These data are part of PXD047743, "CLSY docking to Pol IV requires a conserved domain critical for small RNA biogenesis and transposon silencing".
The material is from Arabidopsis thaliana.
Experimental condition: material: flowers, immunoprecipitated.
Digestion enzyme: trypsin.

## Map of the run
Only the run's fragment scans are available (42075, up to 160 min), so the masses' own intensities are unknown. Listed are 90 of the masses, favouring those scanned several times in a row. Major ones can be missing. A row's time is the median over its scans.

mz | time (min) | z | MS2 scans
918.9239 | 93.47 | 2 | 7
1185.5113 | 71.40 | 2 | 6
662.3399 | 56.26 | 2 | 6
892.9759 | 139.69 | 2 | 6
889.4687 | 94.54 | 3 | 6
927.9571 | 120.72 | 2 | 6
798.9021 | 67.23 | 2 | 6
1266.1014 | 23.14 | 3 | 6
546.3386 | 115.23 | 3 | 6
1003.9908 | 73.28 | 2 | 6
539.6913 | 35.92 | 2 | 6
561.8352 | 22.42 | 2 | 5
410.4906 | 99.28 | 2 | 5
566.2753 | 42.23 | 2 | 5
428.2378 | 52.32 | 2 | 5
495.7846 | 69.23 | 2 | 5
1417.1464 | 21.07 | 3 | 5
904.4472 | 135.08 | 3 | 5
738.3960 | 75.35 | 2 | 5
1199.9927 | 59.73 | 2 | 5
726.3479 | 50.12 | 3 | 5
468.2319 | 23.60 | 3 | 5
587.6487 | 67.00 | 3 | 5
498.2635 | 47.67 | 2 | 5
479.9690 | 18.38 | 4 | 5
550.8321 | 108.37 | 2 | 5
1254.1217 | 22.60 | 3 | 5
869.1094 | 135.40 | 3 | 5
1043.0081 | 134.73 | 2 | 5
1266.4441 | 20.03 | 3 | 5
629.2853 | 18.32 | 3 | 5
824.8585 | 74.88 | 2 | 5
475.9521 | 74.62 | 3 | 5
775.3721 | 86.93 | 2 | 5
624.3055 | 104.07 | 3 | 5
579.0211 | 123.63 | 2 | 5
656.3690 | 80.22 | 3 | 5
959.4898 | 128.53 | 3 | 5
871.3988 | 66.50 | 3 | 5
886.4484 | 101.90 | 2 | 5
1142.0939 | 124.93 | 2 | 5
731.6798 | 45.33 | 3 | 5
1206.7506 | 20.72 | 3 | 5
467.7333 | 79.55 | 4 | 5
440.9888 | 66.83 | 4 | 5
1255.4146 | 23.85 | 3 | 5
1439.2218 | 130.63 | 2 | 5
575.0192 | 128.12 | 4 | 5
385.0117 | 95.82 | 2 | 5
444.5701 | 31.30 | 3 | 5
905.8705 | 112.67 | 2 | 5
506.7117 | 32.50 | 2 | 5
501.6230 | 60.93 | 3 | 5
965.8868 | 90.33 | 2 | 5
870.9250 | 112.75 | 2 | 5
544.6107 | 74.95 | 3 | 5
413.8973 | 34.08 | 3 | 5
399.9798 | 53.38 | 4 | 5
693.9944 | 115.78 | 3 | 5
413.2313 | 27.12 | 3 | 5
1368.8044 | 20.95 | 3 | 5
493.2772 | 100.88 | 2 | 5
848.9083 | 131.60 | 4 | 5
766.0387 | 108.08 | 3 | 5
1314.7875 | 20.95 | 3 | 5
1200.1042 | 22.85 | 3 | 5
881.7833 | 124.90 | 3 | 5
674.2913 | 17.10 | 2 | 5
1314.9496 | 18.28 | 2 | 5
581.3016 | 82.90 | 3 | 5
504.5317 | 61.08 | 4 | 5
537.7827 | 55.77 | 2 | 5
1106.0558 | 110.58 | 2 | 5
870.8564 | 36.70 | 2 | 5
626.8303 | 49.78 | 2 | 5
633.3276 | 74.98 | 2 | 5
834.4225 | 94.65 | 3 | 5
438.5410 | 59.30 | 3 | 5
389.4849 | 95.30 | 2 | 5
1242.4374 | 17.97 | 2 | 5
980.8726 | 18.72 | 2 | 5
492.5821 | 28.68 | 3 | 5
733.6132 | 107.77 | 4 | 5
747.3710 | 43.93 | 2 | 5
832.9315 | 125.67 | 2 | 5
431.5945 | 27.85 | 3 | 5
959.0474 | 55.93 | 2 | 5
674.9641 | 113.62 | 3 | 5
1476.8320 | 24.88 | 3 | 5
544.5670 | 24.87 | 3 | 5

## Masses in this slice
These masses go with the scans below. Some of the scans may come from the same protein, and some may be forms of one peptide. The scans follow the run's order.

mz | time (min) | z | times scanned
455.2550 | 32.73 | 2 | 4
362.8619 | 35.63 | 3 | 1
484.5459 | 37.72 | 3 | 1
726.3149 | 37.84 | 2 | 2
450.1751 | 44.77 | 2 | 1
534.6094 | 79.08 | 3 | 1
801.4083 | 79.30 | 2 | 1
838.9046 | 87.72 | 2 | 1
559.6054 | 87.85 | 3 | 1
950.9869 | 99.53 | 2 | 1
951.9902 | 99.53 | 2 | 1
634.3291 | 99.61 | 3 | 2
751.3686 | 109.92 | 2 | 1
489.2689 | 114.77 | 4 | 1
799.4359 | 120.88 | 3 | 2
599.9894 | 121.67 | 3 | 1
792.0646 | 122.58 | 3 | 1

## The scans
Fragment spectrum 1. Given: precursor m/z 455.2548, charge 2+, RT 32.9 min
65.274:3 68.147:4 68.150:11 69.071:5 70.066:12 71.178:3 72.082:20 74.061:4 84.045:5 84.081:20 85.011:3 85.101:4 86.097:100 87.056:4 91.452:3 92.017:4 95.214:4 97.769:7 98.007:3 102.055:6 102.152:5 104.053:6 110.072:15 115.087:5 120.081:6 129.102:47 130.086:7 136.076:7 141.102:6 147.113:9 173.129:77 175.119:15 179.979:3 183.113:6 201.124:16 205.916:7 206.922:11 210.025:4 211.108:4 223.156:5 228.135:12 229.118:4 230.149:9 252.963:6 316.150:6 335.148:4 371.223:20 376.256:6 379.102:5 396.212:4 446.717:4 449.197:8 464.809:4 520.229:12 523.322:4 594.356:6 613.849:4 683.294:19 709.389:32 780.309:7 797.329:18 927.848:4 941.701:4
Assignment: SIDAFTKK
Estimated probability: 0.98
Annotated peaks:
| m/z | ion |
|---|---|
| 74.061 | immonium T |
| 84.081 | immonium K-NH3 |
| 86.097 | immonium L/I |
| 120.081 | immonium F |
| 129.102 | y1-H2O |
| 130.086 | y1-NH3 |
| 147.113 | y1 |
| 173.129 | a2 |
| 183.113 | b2-H2O |
| 201.124 | b2 |
| 229.118 | internal-ID |
| 230.149 | internal-TK |
| 316.150 | b3 |
| 376.256 | y3 |
| 523.322 | y4 |
| 594.356 | y5 |
| 709.389 | y6 |

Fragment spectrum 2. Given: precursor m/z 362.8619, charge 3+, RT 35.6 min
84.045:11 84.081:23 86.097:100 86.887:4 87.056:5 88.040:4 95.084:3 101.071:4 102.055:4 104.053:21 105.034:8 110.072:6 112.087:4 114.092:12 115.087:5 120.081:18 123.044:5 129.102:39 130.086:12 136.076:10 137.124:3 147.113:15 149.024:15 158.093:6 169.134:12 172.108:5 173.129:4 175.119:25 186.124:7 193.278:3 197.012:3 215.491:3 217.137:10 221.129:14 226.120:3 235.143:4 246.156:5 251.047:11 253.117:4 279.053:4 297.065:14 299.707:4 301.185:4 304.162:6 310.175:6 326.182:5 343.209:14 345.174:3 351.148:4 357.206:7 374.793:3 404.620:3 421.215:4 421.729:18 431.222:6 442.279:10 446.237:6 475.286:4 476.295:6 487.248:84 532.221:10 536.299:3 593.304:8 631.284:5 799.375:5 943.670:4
Assignment: IMERDVPAR
Estimated probability: 0.99
Annotated peaks:
| m/z | ion |
|---|---|
| 84.045 | immonium E-H2O |
| 86.097 | immonium L/I |
| 88.040 | immonium D |
| 102.055 | immonium E |
| 104.053 | immonium M |
| 112.087 | immonium R-NH3 |
| 158.093 | y1-NH3 |
| 172.108 | y3(2+) |
| 175.119 | y1 |
| 217.137 | a2 |
| 246.156 | y2 |
| 326.182 | y3-NH3 |
| 343.209 | y3 |
| 357.206 | y6(2+) |
| 421.215 | b7(2+) |
| 421.729 | y7(2+) |
| 442.279 | y4 |
| 487.248 | y8(2+) |
| 532.221 | internal-MERD |

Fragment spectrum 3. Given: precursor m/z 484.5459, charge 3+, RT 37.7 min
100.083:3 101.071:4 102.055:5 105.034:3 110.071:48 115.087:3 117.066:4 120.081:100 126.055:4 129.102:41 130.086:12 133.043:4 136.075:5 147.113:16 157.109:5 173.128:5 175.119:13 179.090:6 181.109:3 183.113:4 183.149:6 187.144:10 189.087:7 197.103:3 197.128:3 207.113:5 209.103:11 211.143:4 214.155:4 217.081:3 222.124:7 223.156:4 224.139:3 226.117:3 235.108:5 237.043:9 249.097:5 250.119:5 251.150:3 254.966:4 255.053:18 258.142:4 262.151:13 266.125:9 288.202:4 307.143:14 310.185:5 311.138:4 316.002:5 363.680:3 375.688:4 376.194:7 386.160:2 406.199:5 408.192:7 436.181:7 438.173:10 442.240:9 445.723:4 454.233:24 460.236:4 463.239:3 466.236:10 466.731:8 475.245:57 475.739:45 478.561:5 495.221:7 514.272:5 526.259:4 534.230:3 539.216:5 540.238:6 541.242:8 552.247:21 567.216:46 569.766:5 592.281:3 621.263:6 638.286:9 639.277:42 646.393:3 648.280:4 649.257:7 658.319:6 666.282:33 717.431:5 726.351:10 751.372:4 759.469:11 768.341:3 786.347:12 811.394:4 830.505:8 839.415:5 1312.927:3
Assignment: HQGDEVFSGSTC(+57.02)K
Estimated probability: 0.99
Annotated peaks:
| m/z | ion |
|---|---|
| 101.071 | immonium Q |
| 102.055 | immonium E |
| 110.071 | immonium H |
| 120.081 | immonium F |
| 129.102 | y1-H2O |
| 130.086 | y1-NH3 |
| 133.043 | immonium C(cam) |
| 147.113 | y1 |
| 189.087 | internal-ST |
| 207.113 | internal-FS-CO |
| 235.108 | internal-FS |
| 249.097 | b2-NH3 |
| 266.125 | b2 |
| 307.143 | y2 |
| 311.138 | y6-H2O(2+) |
| 408.192 | y3 |
| 438.173 | b4 |
| 495.221 | y4 |
| 534.230 | y5-H2O |
| 552.247 | y5 |
| 567.216 | b5 |
| 621.263 | y6-H2O |
| 638.286 | a6 |
| 639.277 | y6 |
| 649.257 | b6-NH3 |
| 666.282 | b6 |
| 768.341 | y7-H2O |
| 786.347 | y7 |

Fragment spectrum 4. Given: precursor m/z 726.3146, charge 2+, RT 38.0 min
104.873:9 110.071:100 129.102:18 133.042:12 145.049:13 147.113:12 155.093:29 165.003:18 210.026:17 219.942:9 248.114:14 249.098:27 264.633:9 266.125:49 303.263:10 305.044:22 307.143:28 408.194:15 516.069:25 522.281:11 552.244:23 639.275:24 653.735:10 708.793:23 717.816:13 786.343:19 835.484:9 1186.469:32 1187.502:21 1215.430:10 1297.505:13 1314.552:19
The same neutral mass as scan 3, at another charge and at about the same time. The peaks in common include scan 3's b2, y1, y2, y3, y5, y6 and y7.
Assignment: HQGDEVFSGSTC(+57.02)K
Estimated probability: 0.99
Annotated peaks:
| m/z | ion |
|---|---|
| 110.071 | immonium H |
| 129.102 | y1-H2O |
| 133.042 | immonium C(cam) |
| 147.113 | y1 |
| 248.114 | b2-H2O |
| 249.098 | b2-NH3 |
| 266.125 | b2 |
| 307.143 | y2 |
| 408.194 | y3 |
| 552.244 | y5 |
| 639.275 | y6 |
| 786.343 | y7 |
| 1314.552 | y12 |

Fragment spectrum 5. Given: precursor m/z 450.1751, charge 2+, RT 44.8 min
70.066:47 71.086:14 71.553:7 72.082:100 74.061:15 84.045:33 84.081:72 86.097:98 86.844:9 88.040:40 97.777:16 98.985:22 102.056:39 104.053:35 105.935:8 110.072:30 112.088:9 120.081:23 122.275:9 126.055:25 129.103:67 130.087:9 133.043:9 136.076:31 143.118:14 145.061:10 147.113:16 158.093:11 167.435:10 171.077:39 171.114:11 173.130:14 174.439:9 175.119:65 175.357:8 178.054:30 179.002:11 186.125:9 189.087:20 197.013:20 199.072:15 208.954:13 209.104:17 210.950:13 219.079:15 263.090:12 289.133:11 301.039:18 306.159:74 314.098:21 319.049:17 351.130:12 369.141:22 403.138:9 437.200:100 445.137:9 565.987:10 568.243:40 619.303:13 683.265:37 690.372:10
Assignment: ESDMMMR
Estimated probability: 0.99
Annotated peaks:
| m/z | ion |
|---|---|
| 84.045 | immonium E-H2O |
| 88.040 | immonium D |
| 102.056 | a1 |
| 104.053 | immonium M |
| 112.088 | immonium R-NH3 |
| 158.093 | y1-NH3 |
| 175.119 | y1 |
| 189.087 | a2 |
| 199.072 | b2-H2O |
| 289.133 | y2-NH3 |
| 306.159 | y2 |
| 314.098 | b3-H2O |
| 437.200 | y3 |
| 445.137 | b4-H2O |
| 568.243 | y4 |
| 683.265 | y5 |

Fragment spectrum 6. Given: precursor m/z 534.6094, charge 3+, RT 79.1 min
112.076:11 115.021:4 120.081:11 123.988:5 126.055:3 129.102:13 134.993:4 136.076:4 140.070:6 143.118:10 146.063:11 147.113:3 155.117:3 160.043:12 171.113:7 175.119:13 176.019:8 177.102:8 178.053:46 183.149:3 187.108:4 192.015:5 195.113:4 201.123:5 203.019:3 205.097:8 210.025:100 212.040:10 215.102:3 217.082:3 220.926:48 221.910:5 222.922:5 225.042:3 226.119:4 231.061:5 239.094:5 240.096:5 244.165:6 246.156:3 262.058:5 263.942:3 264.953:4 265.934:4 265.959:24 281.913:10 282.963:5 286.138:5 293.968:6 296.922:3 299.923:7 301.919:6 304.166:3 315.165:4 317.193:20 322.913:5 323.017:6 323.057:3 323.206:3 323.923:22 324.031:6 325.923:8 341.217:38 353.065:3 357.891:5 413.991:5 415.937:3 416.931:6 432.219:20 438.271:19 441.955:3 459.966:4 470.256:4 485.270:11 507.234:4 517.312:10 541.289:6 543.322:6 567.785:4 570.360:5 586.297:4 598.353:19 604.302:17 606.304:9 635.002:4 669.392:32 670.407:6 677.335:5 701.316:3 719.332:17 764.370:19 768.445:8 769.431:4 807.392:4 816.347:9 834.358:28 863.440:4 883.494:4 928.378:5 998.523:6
Assignment: KADIGIAVDDATDAAR
Estimated probability: 0.99
Annotated peaks:
| m/z | ion |
|---|---|
| 175.119 | y1 |
| 246.156 | y2 |
| 286.138 | internal-DIG |
| 315.165 | b3 |
| 317.193 | y3 |
| 341.217 | internal-GIAV |
| 432.219 | y4 |
| 485.270 | b5 |
| 570.360 | a6 |
| 586.297 | y6-H2O |
| 598.353 | b6 |
| 604.302 | y6 |
| 669.392 | b7 |
| 701.316 | y7-H2O |
| 719.332 | y7 |
| 816.347 | y8-H2O |
| 834.358 | y8 |
| 883.494 | b9 |
| 998.523 | b10 |

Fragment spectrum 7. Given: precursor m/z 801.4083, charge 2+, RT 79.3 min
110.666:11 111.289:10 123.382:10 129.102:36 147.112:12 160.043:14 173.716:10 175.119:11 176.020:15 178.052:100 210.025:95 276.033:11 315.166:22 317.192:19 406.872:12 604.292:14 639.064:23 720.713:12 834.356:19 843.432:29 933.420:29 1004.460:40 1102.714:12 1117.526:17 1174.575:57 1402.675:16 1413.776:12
Same neutral mass as scan 6, in a different charge state and at about the same time. The peaks in common include scan 6's b3, y1, y3 and y8.
Assignment: KADIGIAVDDATDAAR
Estimated probability: 0.99
Annotated peaks:
| m/z | ion |
|---|---|
| 175.119 | y1 |
| 315.166 | b3 |
| 317.192 | y3 |
| 834.356 | y8 |
| 933.420 | y9 |
| 1004.460 | y10 |
| 1174.575 | y12 |
| 1402.675 | y14 |

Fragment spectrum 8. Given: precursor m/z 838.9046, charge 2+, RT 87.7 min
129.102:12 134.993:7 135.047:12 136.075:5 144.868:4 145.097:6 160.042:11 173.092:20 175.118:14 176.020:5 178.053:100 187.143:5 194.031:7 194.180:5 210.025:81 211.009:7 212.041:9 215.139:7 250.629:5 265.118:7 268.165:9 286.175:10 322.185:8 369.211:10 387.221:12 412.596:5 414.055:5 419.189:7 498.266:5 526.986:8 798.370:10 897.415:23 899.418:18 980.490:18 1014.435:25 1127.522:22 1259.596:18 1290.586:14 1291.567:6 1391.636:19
Assignment: TAITYIDTNGEWHR
Estimated probability: 0.99
Annotated peaks:
| m/z | ion |
|---|---|
| 136.075 | immonium Y |
| 145.097 | a2 |
| 173.092 | b2 |
| 175.118 | y1 |
| 268.165 | b3-H2O |
| 286.175 | b3 |
| 369.211 | b4-H2O |
| 387.221 | b4 |
| 498.266 | y3 |
| 798.370 | y6 |
| 899.418 | y7 |
| 1014.435 | y8 |
| 1127.522 | y9 |
| 1290.586 | y10 |
| 1391.636 | y11 |

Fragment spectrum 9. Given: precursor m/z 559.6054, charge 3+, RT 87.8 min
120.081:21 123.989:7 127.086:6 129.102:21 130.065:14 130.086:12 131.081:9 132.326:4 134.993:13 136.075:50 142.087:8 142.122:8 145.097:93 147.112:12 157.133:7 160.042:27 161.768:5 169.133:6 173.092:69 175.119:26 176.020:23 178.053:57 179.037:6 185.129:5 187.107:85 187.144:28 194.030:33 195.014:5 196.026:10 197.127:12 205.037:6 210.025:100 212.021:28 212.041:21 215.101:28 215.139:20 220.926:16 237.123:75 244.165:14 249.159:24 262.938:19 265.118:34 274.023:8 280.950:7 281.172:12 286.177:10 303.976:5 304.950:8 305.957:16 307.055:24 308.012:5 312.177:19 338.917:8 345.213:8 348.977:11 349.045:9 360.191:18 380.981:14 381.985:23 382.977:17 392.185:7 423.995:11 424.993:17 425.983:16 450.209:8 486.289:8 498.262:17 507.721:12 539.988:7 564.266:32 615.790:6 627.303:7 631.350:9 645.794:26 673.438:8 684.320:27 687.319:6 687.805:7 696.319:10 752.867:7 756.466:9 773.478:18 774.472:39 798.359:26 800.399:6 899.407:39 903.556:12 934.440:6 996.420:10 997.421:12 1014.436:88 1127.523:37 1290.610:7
The same neutral mass as scan 8, at another charge and at about the same time. Recurring here: scan 8's b2, b3, y1, y3, y6, y7, y8 and y9.
Assignment: TAITYIDTNGEWHR
Estimated probability: 0.99
Annotated peaks:
| m/z | ion |
|---|---|
| 136.075 | immonium Y |
| 145.097 | a2 |
| 173.092 | b2 |
| 175.119 | y1 |
| 286.177 | b3 |
| 312.177 | y2 |
| 450.209 | y7(2+) |
| 498.262 | y3 |
| 507.721 | y8(2+) |
| 564.266 | y9(2+) |
| 627.303 | y4 |
| 645.794 | y10(2+) |
| 684.320 | y5 |
| 687.319 | y11-H2O(2+) |
| 687.805 | y11-NH3(2+) |
| 696.319 | y11(2+) |
| 752.867 | y12(2+) |
| 798.359 | y6 |
| 899.407 | y7 |
| 996.420 | y8-H2O |
| 997.421 | y8-NH3 |
| 1014.436 | y8 |
| 1127.523 | y9 |

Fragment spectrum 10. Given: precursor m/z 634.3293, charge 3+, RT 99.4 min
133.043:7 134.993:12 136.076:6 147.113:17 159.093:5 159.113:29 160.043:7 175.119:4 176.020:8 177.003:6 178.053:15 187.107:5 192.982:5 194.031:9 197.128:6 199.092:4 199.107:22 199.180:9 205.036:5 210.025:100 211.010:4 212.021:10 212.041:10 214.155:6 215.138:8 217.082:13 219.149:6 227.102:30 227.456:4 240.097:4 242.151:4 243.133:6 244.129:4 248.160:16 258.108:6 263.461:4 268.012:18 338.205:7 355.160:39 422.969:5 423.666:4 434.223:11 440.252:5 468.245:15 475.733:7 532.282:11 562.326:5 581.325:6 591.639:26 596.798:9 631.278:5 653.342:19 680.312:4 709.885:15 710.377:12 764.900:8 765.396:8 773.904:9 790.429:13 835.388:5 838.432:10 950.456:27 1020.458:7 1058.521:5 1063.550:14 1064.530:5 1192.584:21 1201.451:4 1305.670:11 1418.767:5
Assignment: GAPEQIIELC(+57.02)DLKGETK
Estimated probability: 0.99
Annotated peaks:
| m/z | ion |
|---|---|
| 133.043 | immonium C(cam) |
| 147.113 | y1 |
| 248.160 | y2 |
| 338.205 | y6(2+) |
| 355.160 | b4 |
| 434.223 | y4 |
| 468.245 | internal-PEQI |
| 475.733 | y8(2+) |
| 532.282 | y9(2+) |
| 562.326 | y5 |
| 581.325 | internal-PEQII |
| 591.639 | y15(3+) |
| 596.798 | y10(2+) |
| 653.342 | y11(2+) |
| 709.885 | y12(2+) |
| 764.900 | y13-H2O(2+) |
| 765.396 | y13-NH3(2+) |
| 773.904 | y13(2+) |
| 790.429 | y7 |
| 838.432 | b8 |
| 950.456 | y8 |
| 1063.550 | y9 |
| 1192.584 | y10 |
| 1305.670 | y11 |
| 1418.767 | y12 |

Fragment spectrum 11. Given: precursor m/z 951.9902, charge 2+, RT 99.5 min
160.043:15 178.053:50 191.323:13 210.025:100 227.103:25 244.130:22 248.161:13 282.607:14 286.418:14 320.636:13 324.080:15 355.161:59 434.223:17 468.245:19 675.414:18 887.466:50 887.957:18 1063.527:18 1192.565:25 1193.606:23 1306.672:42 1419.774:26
Assignment: GAPEQIIELC(+57.02)DLKGETK as its M+2 isotope
Estimated probability: 0.85
Annotated peaks:
| m/z | ion |
|---|---|
| 248.161 | y2 |
| 355.161 | b4 |
| 434.223 | y4 |
| 468.245 | internal-PEQI |
| 675.414 | y6 |
| 1063.527 | y9 |
| 1192.565 | y10 |

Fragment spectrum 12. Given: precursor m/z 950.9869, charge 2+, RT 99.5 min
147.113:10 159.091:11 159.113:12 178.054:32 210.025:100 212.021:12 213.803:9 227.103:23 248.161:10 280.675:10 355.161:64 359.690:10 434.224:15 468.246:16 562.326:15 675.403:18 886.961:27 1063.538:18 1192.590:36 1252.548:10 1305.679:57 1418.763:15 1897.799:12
The same neutral mass as scan 10, in a different charge state and at about the same time. Recurring here: scan 10's y1, y2, y4, y5, y9, y10, y11 and y12.
Assignment: GAPEQIIELC(+57.02)DLKGETK
Estimated probability: 0.99
Annotated peaks:
| m/z | ion |
|---|---|
| 147.113 | y1 |
| 227.103 | internal-PE |
| 248.161 | y2 |
| 355.161 | b4 |
| 434.224 | y4 |
| 468.246 | internal-PEQI |
| 562.326 | y5 |
| 675.403 | y6 |
| 886.961 | y15(2+) |
| 1063.538 | y9 |
| 1192.590 | y10 |
| 1305.679 | y11 |
| 1418.763 | y12 |

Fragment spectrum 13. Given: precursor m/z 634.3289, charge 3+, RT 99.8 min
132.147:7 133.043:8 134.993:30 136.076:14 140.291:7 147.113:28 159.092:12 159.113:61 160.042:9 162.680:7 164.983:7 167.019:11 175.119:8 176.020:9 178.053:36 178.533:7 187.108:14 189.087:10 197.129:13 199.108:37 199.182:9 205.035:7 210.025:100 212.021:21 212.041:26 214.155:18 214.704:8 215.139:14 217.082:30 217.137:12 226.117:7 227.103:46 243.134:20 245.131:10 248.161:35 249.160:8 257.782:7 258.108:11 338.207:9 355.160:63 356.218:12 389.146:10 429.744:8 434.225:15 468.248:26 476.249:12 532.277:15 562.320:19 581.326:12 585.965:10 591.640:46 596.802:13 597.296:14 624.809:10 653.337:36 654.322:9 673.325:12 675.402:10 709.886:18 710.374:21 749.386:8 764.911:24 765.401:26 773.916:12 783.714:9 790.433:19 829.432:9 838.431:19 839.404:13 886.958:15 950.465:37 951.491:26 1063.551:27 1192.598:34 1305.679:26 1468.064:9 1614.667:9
Same precursor as scan 10 and at about the same time. The peaks in common include scan 10's y9(2+), y10, y10(2+), y11, y11(2+), y12(2+), y13(2+) and y15(3+).
Assignment: GAPEQIIELC(+57.02)DLKGETK
Estimated probability: 0.99
Annotated peaks:
| m/z | ion |
|---|---|
| 133.043 | immonium C(cam) |
| 147.113 | y1 |
| 226.117 | b3 |
| 248.161 | y2 |
| 338.207 | y6(2+) |
| 355.160 | b4 |
| 356.218 | internal-IIE |
| 434.225 | y4 |
| 468.248 | internal-PEQI |
| 532.277 | y9(2+) |
| 562.320 | y5 |
| 591.640 | y15(3+) |
| 596.802 | y10(2+) |
| 653.337 | y11(2+) |
| 675.402 | y6 |
| 709.886 | y12(2+) |
| 710.374 | internal-PEQIIE |
| 764.911 | y13-H2O(2+) |
| 765.401 | y13-NH3(2+) |
| 773.916 | y13(2+) |
| 790.433 | y7 |
| 829.432 | y14-H2O(2+) |
| 838.431 | b8 |
| 886.958 | y15(2+) |
| 950.465 | y8 |
| 1063.551 | y9 |
| 1192.598 | y10 |
| 1305.679 | y11 |

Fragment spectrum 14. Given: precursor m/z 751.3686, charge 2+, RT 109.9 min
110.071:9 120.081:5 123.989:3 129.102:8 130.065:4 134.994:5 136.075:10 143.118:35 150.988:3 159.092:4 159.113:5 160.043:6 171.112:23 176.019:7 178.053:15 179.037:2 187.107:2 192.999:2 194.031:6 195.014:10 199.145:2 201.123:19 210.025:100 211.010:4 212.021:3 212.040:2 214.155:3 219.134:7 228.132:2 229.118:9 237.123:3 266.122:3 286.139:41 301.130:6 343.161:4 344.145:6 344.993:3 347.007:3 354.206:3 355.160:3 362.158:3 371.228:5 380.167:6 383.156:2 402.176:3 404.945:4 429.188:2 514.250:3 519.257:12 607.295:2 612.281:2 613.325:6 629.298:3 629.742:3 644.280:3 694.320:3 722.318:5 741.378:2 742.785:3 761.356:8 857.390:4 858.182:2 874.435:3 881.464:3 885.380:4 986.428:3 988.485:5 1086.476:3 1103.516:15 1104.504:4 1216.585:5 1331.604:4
Assignment: GLDIDNLNQHYTV
Estimated probability: 0.99
Annotated peaks:
| m/z | ion |
|---|---|
| 110.071 | immonium H |
| 136.075 | immonium Y |
| 143.118 | a2 |
| 171.112 | b2 |
| 201.123 | y2-H2O |
| 219.134 | y2 |
| 286.139 | b3 |
| 343.161 | internal-IDN |
| 344.145 | internal-DID |
| 380.167 | internal-NQH |
| 402.176 | internal-HYT |
| 429.188 | internal-QHY |
| 514.250 | b5 |
| 519.257 | y4 |
| 629.298 | y5-H2O |
| 741.378 | b7 |
| 761.356 | y6 |
| 874.435 | y7 |
| 988.485 | y8 |
| 1086.476 | y9-NH3 |
| 1103.516 | y9 |
| 1216.585 | y10 |
| 1331.604 | y11 |

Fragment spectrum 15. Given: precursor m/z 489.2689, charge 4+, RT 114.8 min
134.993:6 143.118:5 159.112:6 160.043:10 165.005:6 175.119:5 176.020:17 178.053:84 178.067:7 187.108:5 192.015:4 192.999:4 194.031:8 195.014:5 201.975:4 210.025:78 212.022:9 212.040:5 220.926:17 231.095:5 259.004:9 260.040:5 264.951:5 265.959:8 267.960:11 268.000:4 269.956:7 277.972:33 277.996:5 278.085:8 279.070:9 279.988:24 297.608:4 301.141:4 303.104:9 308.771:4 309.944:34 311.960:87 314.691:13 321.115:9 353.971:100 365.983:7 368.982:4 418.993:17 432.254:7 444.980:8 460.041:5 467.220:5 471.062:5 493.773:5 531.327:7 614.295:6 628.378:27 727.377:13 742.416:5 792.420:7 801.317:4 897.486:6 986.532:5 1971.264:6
Assignment: AGITEVHFLPFNPVEKR
Estimated probability: 0.90
Annotated peaks:
| m/z | ion |
|---|---|
| 175.119 | y1 |
| 314.691 | y5(2+) |
| 432.254 | y3 |
| 493.773 | y8(2+) |
| 531.327 | y4 |
| 628.378 | y5 |
| 742.416 | y6 |
| 986.532 | y8 |

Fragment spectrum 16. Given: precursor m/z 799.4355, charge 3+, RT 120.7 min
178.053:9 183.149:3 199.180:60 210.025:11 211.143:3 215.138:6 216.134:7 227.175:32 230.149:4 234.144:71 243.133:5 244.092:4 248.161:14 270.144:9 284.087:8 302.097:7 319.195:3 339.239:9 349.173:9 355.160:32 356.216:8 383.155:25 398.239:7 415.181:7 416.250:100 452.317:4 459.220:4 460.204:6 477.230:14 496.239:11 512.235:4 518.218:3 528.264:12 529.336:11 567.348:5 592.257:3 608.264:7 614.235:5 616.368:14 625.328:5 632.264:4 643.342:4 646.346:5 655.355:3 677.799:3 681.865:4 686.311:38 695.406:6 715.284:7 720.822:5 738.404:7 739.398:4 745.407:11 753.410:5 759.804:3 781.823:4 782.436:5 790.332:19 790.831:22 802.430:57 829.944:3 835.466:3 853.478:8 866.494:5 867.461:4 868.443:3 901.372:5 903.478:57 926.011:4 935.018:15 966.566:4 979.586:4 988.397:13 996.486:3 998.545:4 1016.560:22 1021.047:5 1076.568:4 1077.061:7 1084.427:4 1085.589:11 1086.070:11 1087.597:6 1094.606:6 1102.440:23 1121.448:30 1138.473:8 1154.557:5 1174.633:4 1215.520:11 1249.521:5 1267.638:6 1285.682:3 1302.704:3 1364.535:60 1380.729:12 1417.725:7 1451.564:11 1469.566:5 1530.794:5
Assignment: LLEGDPLKIDQSALTGESLPATK
Estimated probability: 0.99
Annotated peaks:
| m/z | ion |
|---|---|
| 183.149 | internal-PL-CO |
| 199.180 | a2 |
| 211.143 | internal-PL |
| 215.138 | internal-LT |
| 227.175 | b2 |
| 230.149 | y2-H2O |
| 243.133 | internal-LE |
| 244.092 | internal-DQ |
| 248.161 | y2 |
| 270.144 | internal-PAT |
| 284.087 | internal-EGD-H2O |
| 302.097 | internal-EGD |
| 319.195 | y3 |
| 339.239 | internal-PLK |
| 356.216 | b3 |
| 398.239 | y4-H2O |
| 415.181 | internal-LEGD |
| 416.250 | y4 |
| 528.264 | b5 |
| 529.336 | y5 |
| 567.348 | internal-PLKID |
| 616.368 | y6 |
| 625.328 | b6 |
| 643.342 | y13-NH3(2+) |
| 646.346 | b12-H2O(2+) |
| 655.355 | b12(2+) |
| 681.865 | b13-H2O(2+) |
| 695.406 | internal-PLKIDQ |
| 738.404 | b7 |
| 745.407 | y7 |
| 802.430 | y8 |
| 829.944 | y16(2+) |
| 866.494 | b8 |
| 903.478 | y9 |
| 926.011 | y18-H2O(2+) |
| 935.018 | y18(2+) |
| 979.586 | b9 |
| 998.545 | y10-H2O |
| 1016.560 | y10 |
| 1021.047 | y20(2+) |
| 1076.568 | y21-H2O(2+) |
| 1077.061 | y21-NH3(2+) |
| 1087.597 | y11 |
| 1094.606 | b10 |
| 1174.633 | y12 |
| 1285.682 | y13-NH3 |
| 1302.704 | y13 |
| 1380.729 | b13 |
| 1417.725 | y14 |
| 1530.794 | y15 |

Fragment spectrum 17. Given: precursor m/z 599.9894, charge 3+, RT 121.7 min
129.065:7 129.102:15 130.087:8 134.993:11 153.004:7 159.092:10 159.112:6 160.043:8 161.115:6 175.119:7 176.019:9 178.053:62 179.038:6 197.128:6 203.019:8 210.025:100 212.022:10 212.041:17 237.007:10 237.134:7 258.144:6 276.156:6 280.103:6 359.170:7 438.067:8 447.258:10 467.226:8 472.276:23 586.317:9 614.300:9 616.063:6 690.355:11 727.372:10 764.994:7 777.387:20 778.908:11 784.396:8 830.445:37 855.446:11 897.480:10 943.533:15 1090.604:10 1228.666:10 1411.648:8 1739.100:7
Compared with scan 15, this peptide measures about 156.10 Da lighter. Moved by the same mass: scan 15's y3 to 276.156 (y2 here), y5 to 472.276 (y4 here), y6 to 586.317 (y5 here), y8 to 830.445 (y7 here).
Assignment: AGITEVHFLPFNPVEK
Estimated probability: 0.99
Annotated peaks:
| m/z | ion |
|---|---|
| 129.065 | b2 |
| 129.102 | y1-H2O |
| 130.087 | y1-NH3 |
| 258.144 | y2-H2O |
| 276.156 | y2 |
| 359.170 | internal-PFN |
| 467.226 | internal-TEVH |
| 472.276 | y4 |
| 586.317 | y5 |
| 690.355 | b7-H2O |
| 778.908 | y13(2+) |
| 830.445 | y7 |
| 855.446 | b8 |
| 943.533 | y8 |
| 1090.604 | y9 |

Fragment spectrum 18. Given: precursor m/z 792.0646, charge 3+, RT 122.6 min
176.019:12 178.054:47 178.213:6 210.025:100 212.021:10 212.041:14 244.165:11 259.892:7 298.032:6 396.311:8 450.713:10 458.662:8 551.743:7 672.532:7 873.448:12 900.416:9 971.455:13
Assignment: ASRVENQDAIDTSIVNMLGDPK as its M+1 isotope
Estimated probability: 0.60
Annotated peaks:
| m/z | ion |
|---|---|
| 244.165 | y2 |
| 450.713 | b8(2+) |
| 873.448 | y8 |
| 900.416 | b8 |
| 971.455 | b9 |

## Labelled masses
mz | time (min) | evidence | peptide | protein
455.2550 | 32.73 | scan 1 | SIDAFTKK | SLY1
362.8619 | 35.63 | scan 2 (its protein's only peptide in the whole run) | IMERDVPAR | EMB2765 (A0A178VV92) (rests on one peptide)
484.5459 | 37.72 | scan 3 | HQGDEVFSGSTC(+57.02)K | AHA6
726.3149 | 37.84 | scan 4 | HQGDEVFSGSTC(+57.02)K | AHA6
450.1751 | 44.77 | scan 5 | ESDMMMR | SLY1
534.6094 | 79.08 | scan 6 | KADIGIAVDDATDAAR | AHA6 (or a close relative)
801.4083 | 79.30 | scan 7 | KADIGIAVDDATDAAR | AHA6 (or a close relative)
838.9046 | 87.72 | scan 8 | TAITYIDTNGEWHR | AHA6
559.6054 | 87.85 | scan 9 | TAITYIDTNGEWHR | AHA6
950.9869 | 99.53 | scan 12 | GAPEQIIELC(+57.02)DLKGETK | AHA6
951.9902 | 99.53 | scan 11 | GAPEQIIELC(+57.02)DLKGETK as its M+2 isotope | AHA6
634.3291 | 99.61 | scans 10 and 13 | GAPEQIIELC(+57.02)DLKGETK | AHA6
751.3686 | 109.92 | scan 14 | GLDIDNLNQHYTV | AHA6
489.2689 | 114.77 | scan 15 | AGITEVHFLPFNPVEKR | AHA6
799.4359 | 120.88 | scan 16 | LLEGDPLKIDQSALTGESLPATK | AHA6
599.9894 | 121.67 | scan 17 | AGITEVHFLPFNPVEK | AHA6
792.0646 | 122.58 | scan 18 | ASRVENQDAIDTSIVNMLGDPK as its M+1 isotope (uncertain) | AHA6, if the peptide is right

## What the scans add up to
- Scans 1 and 5: 2 peptides of SEC1 family transport protein SLY1 (SLY1, Q9SL48). These scans cover residues 387-401 of its 627 residues.
- Scans 3, 4, 6, 7, 8, 9, 10, 11, 12, 13, 14, 15, 16 and 17: 8 peptides of ATPase 6, plasma membrane-type (AHA6, Q9SH76). These scans cover residues 171-206, 393-423, 427-443, 600-615 and 937-949 of its 949 residues. 1 of the peptides could also come from a close relative. Scan 18 may belong here too.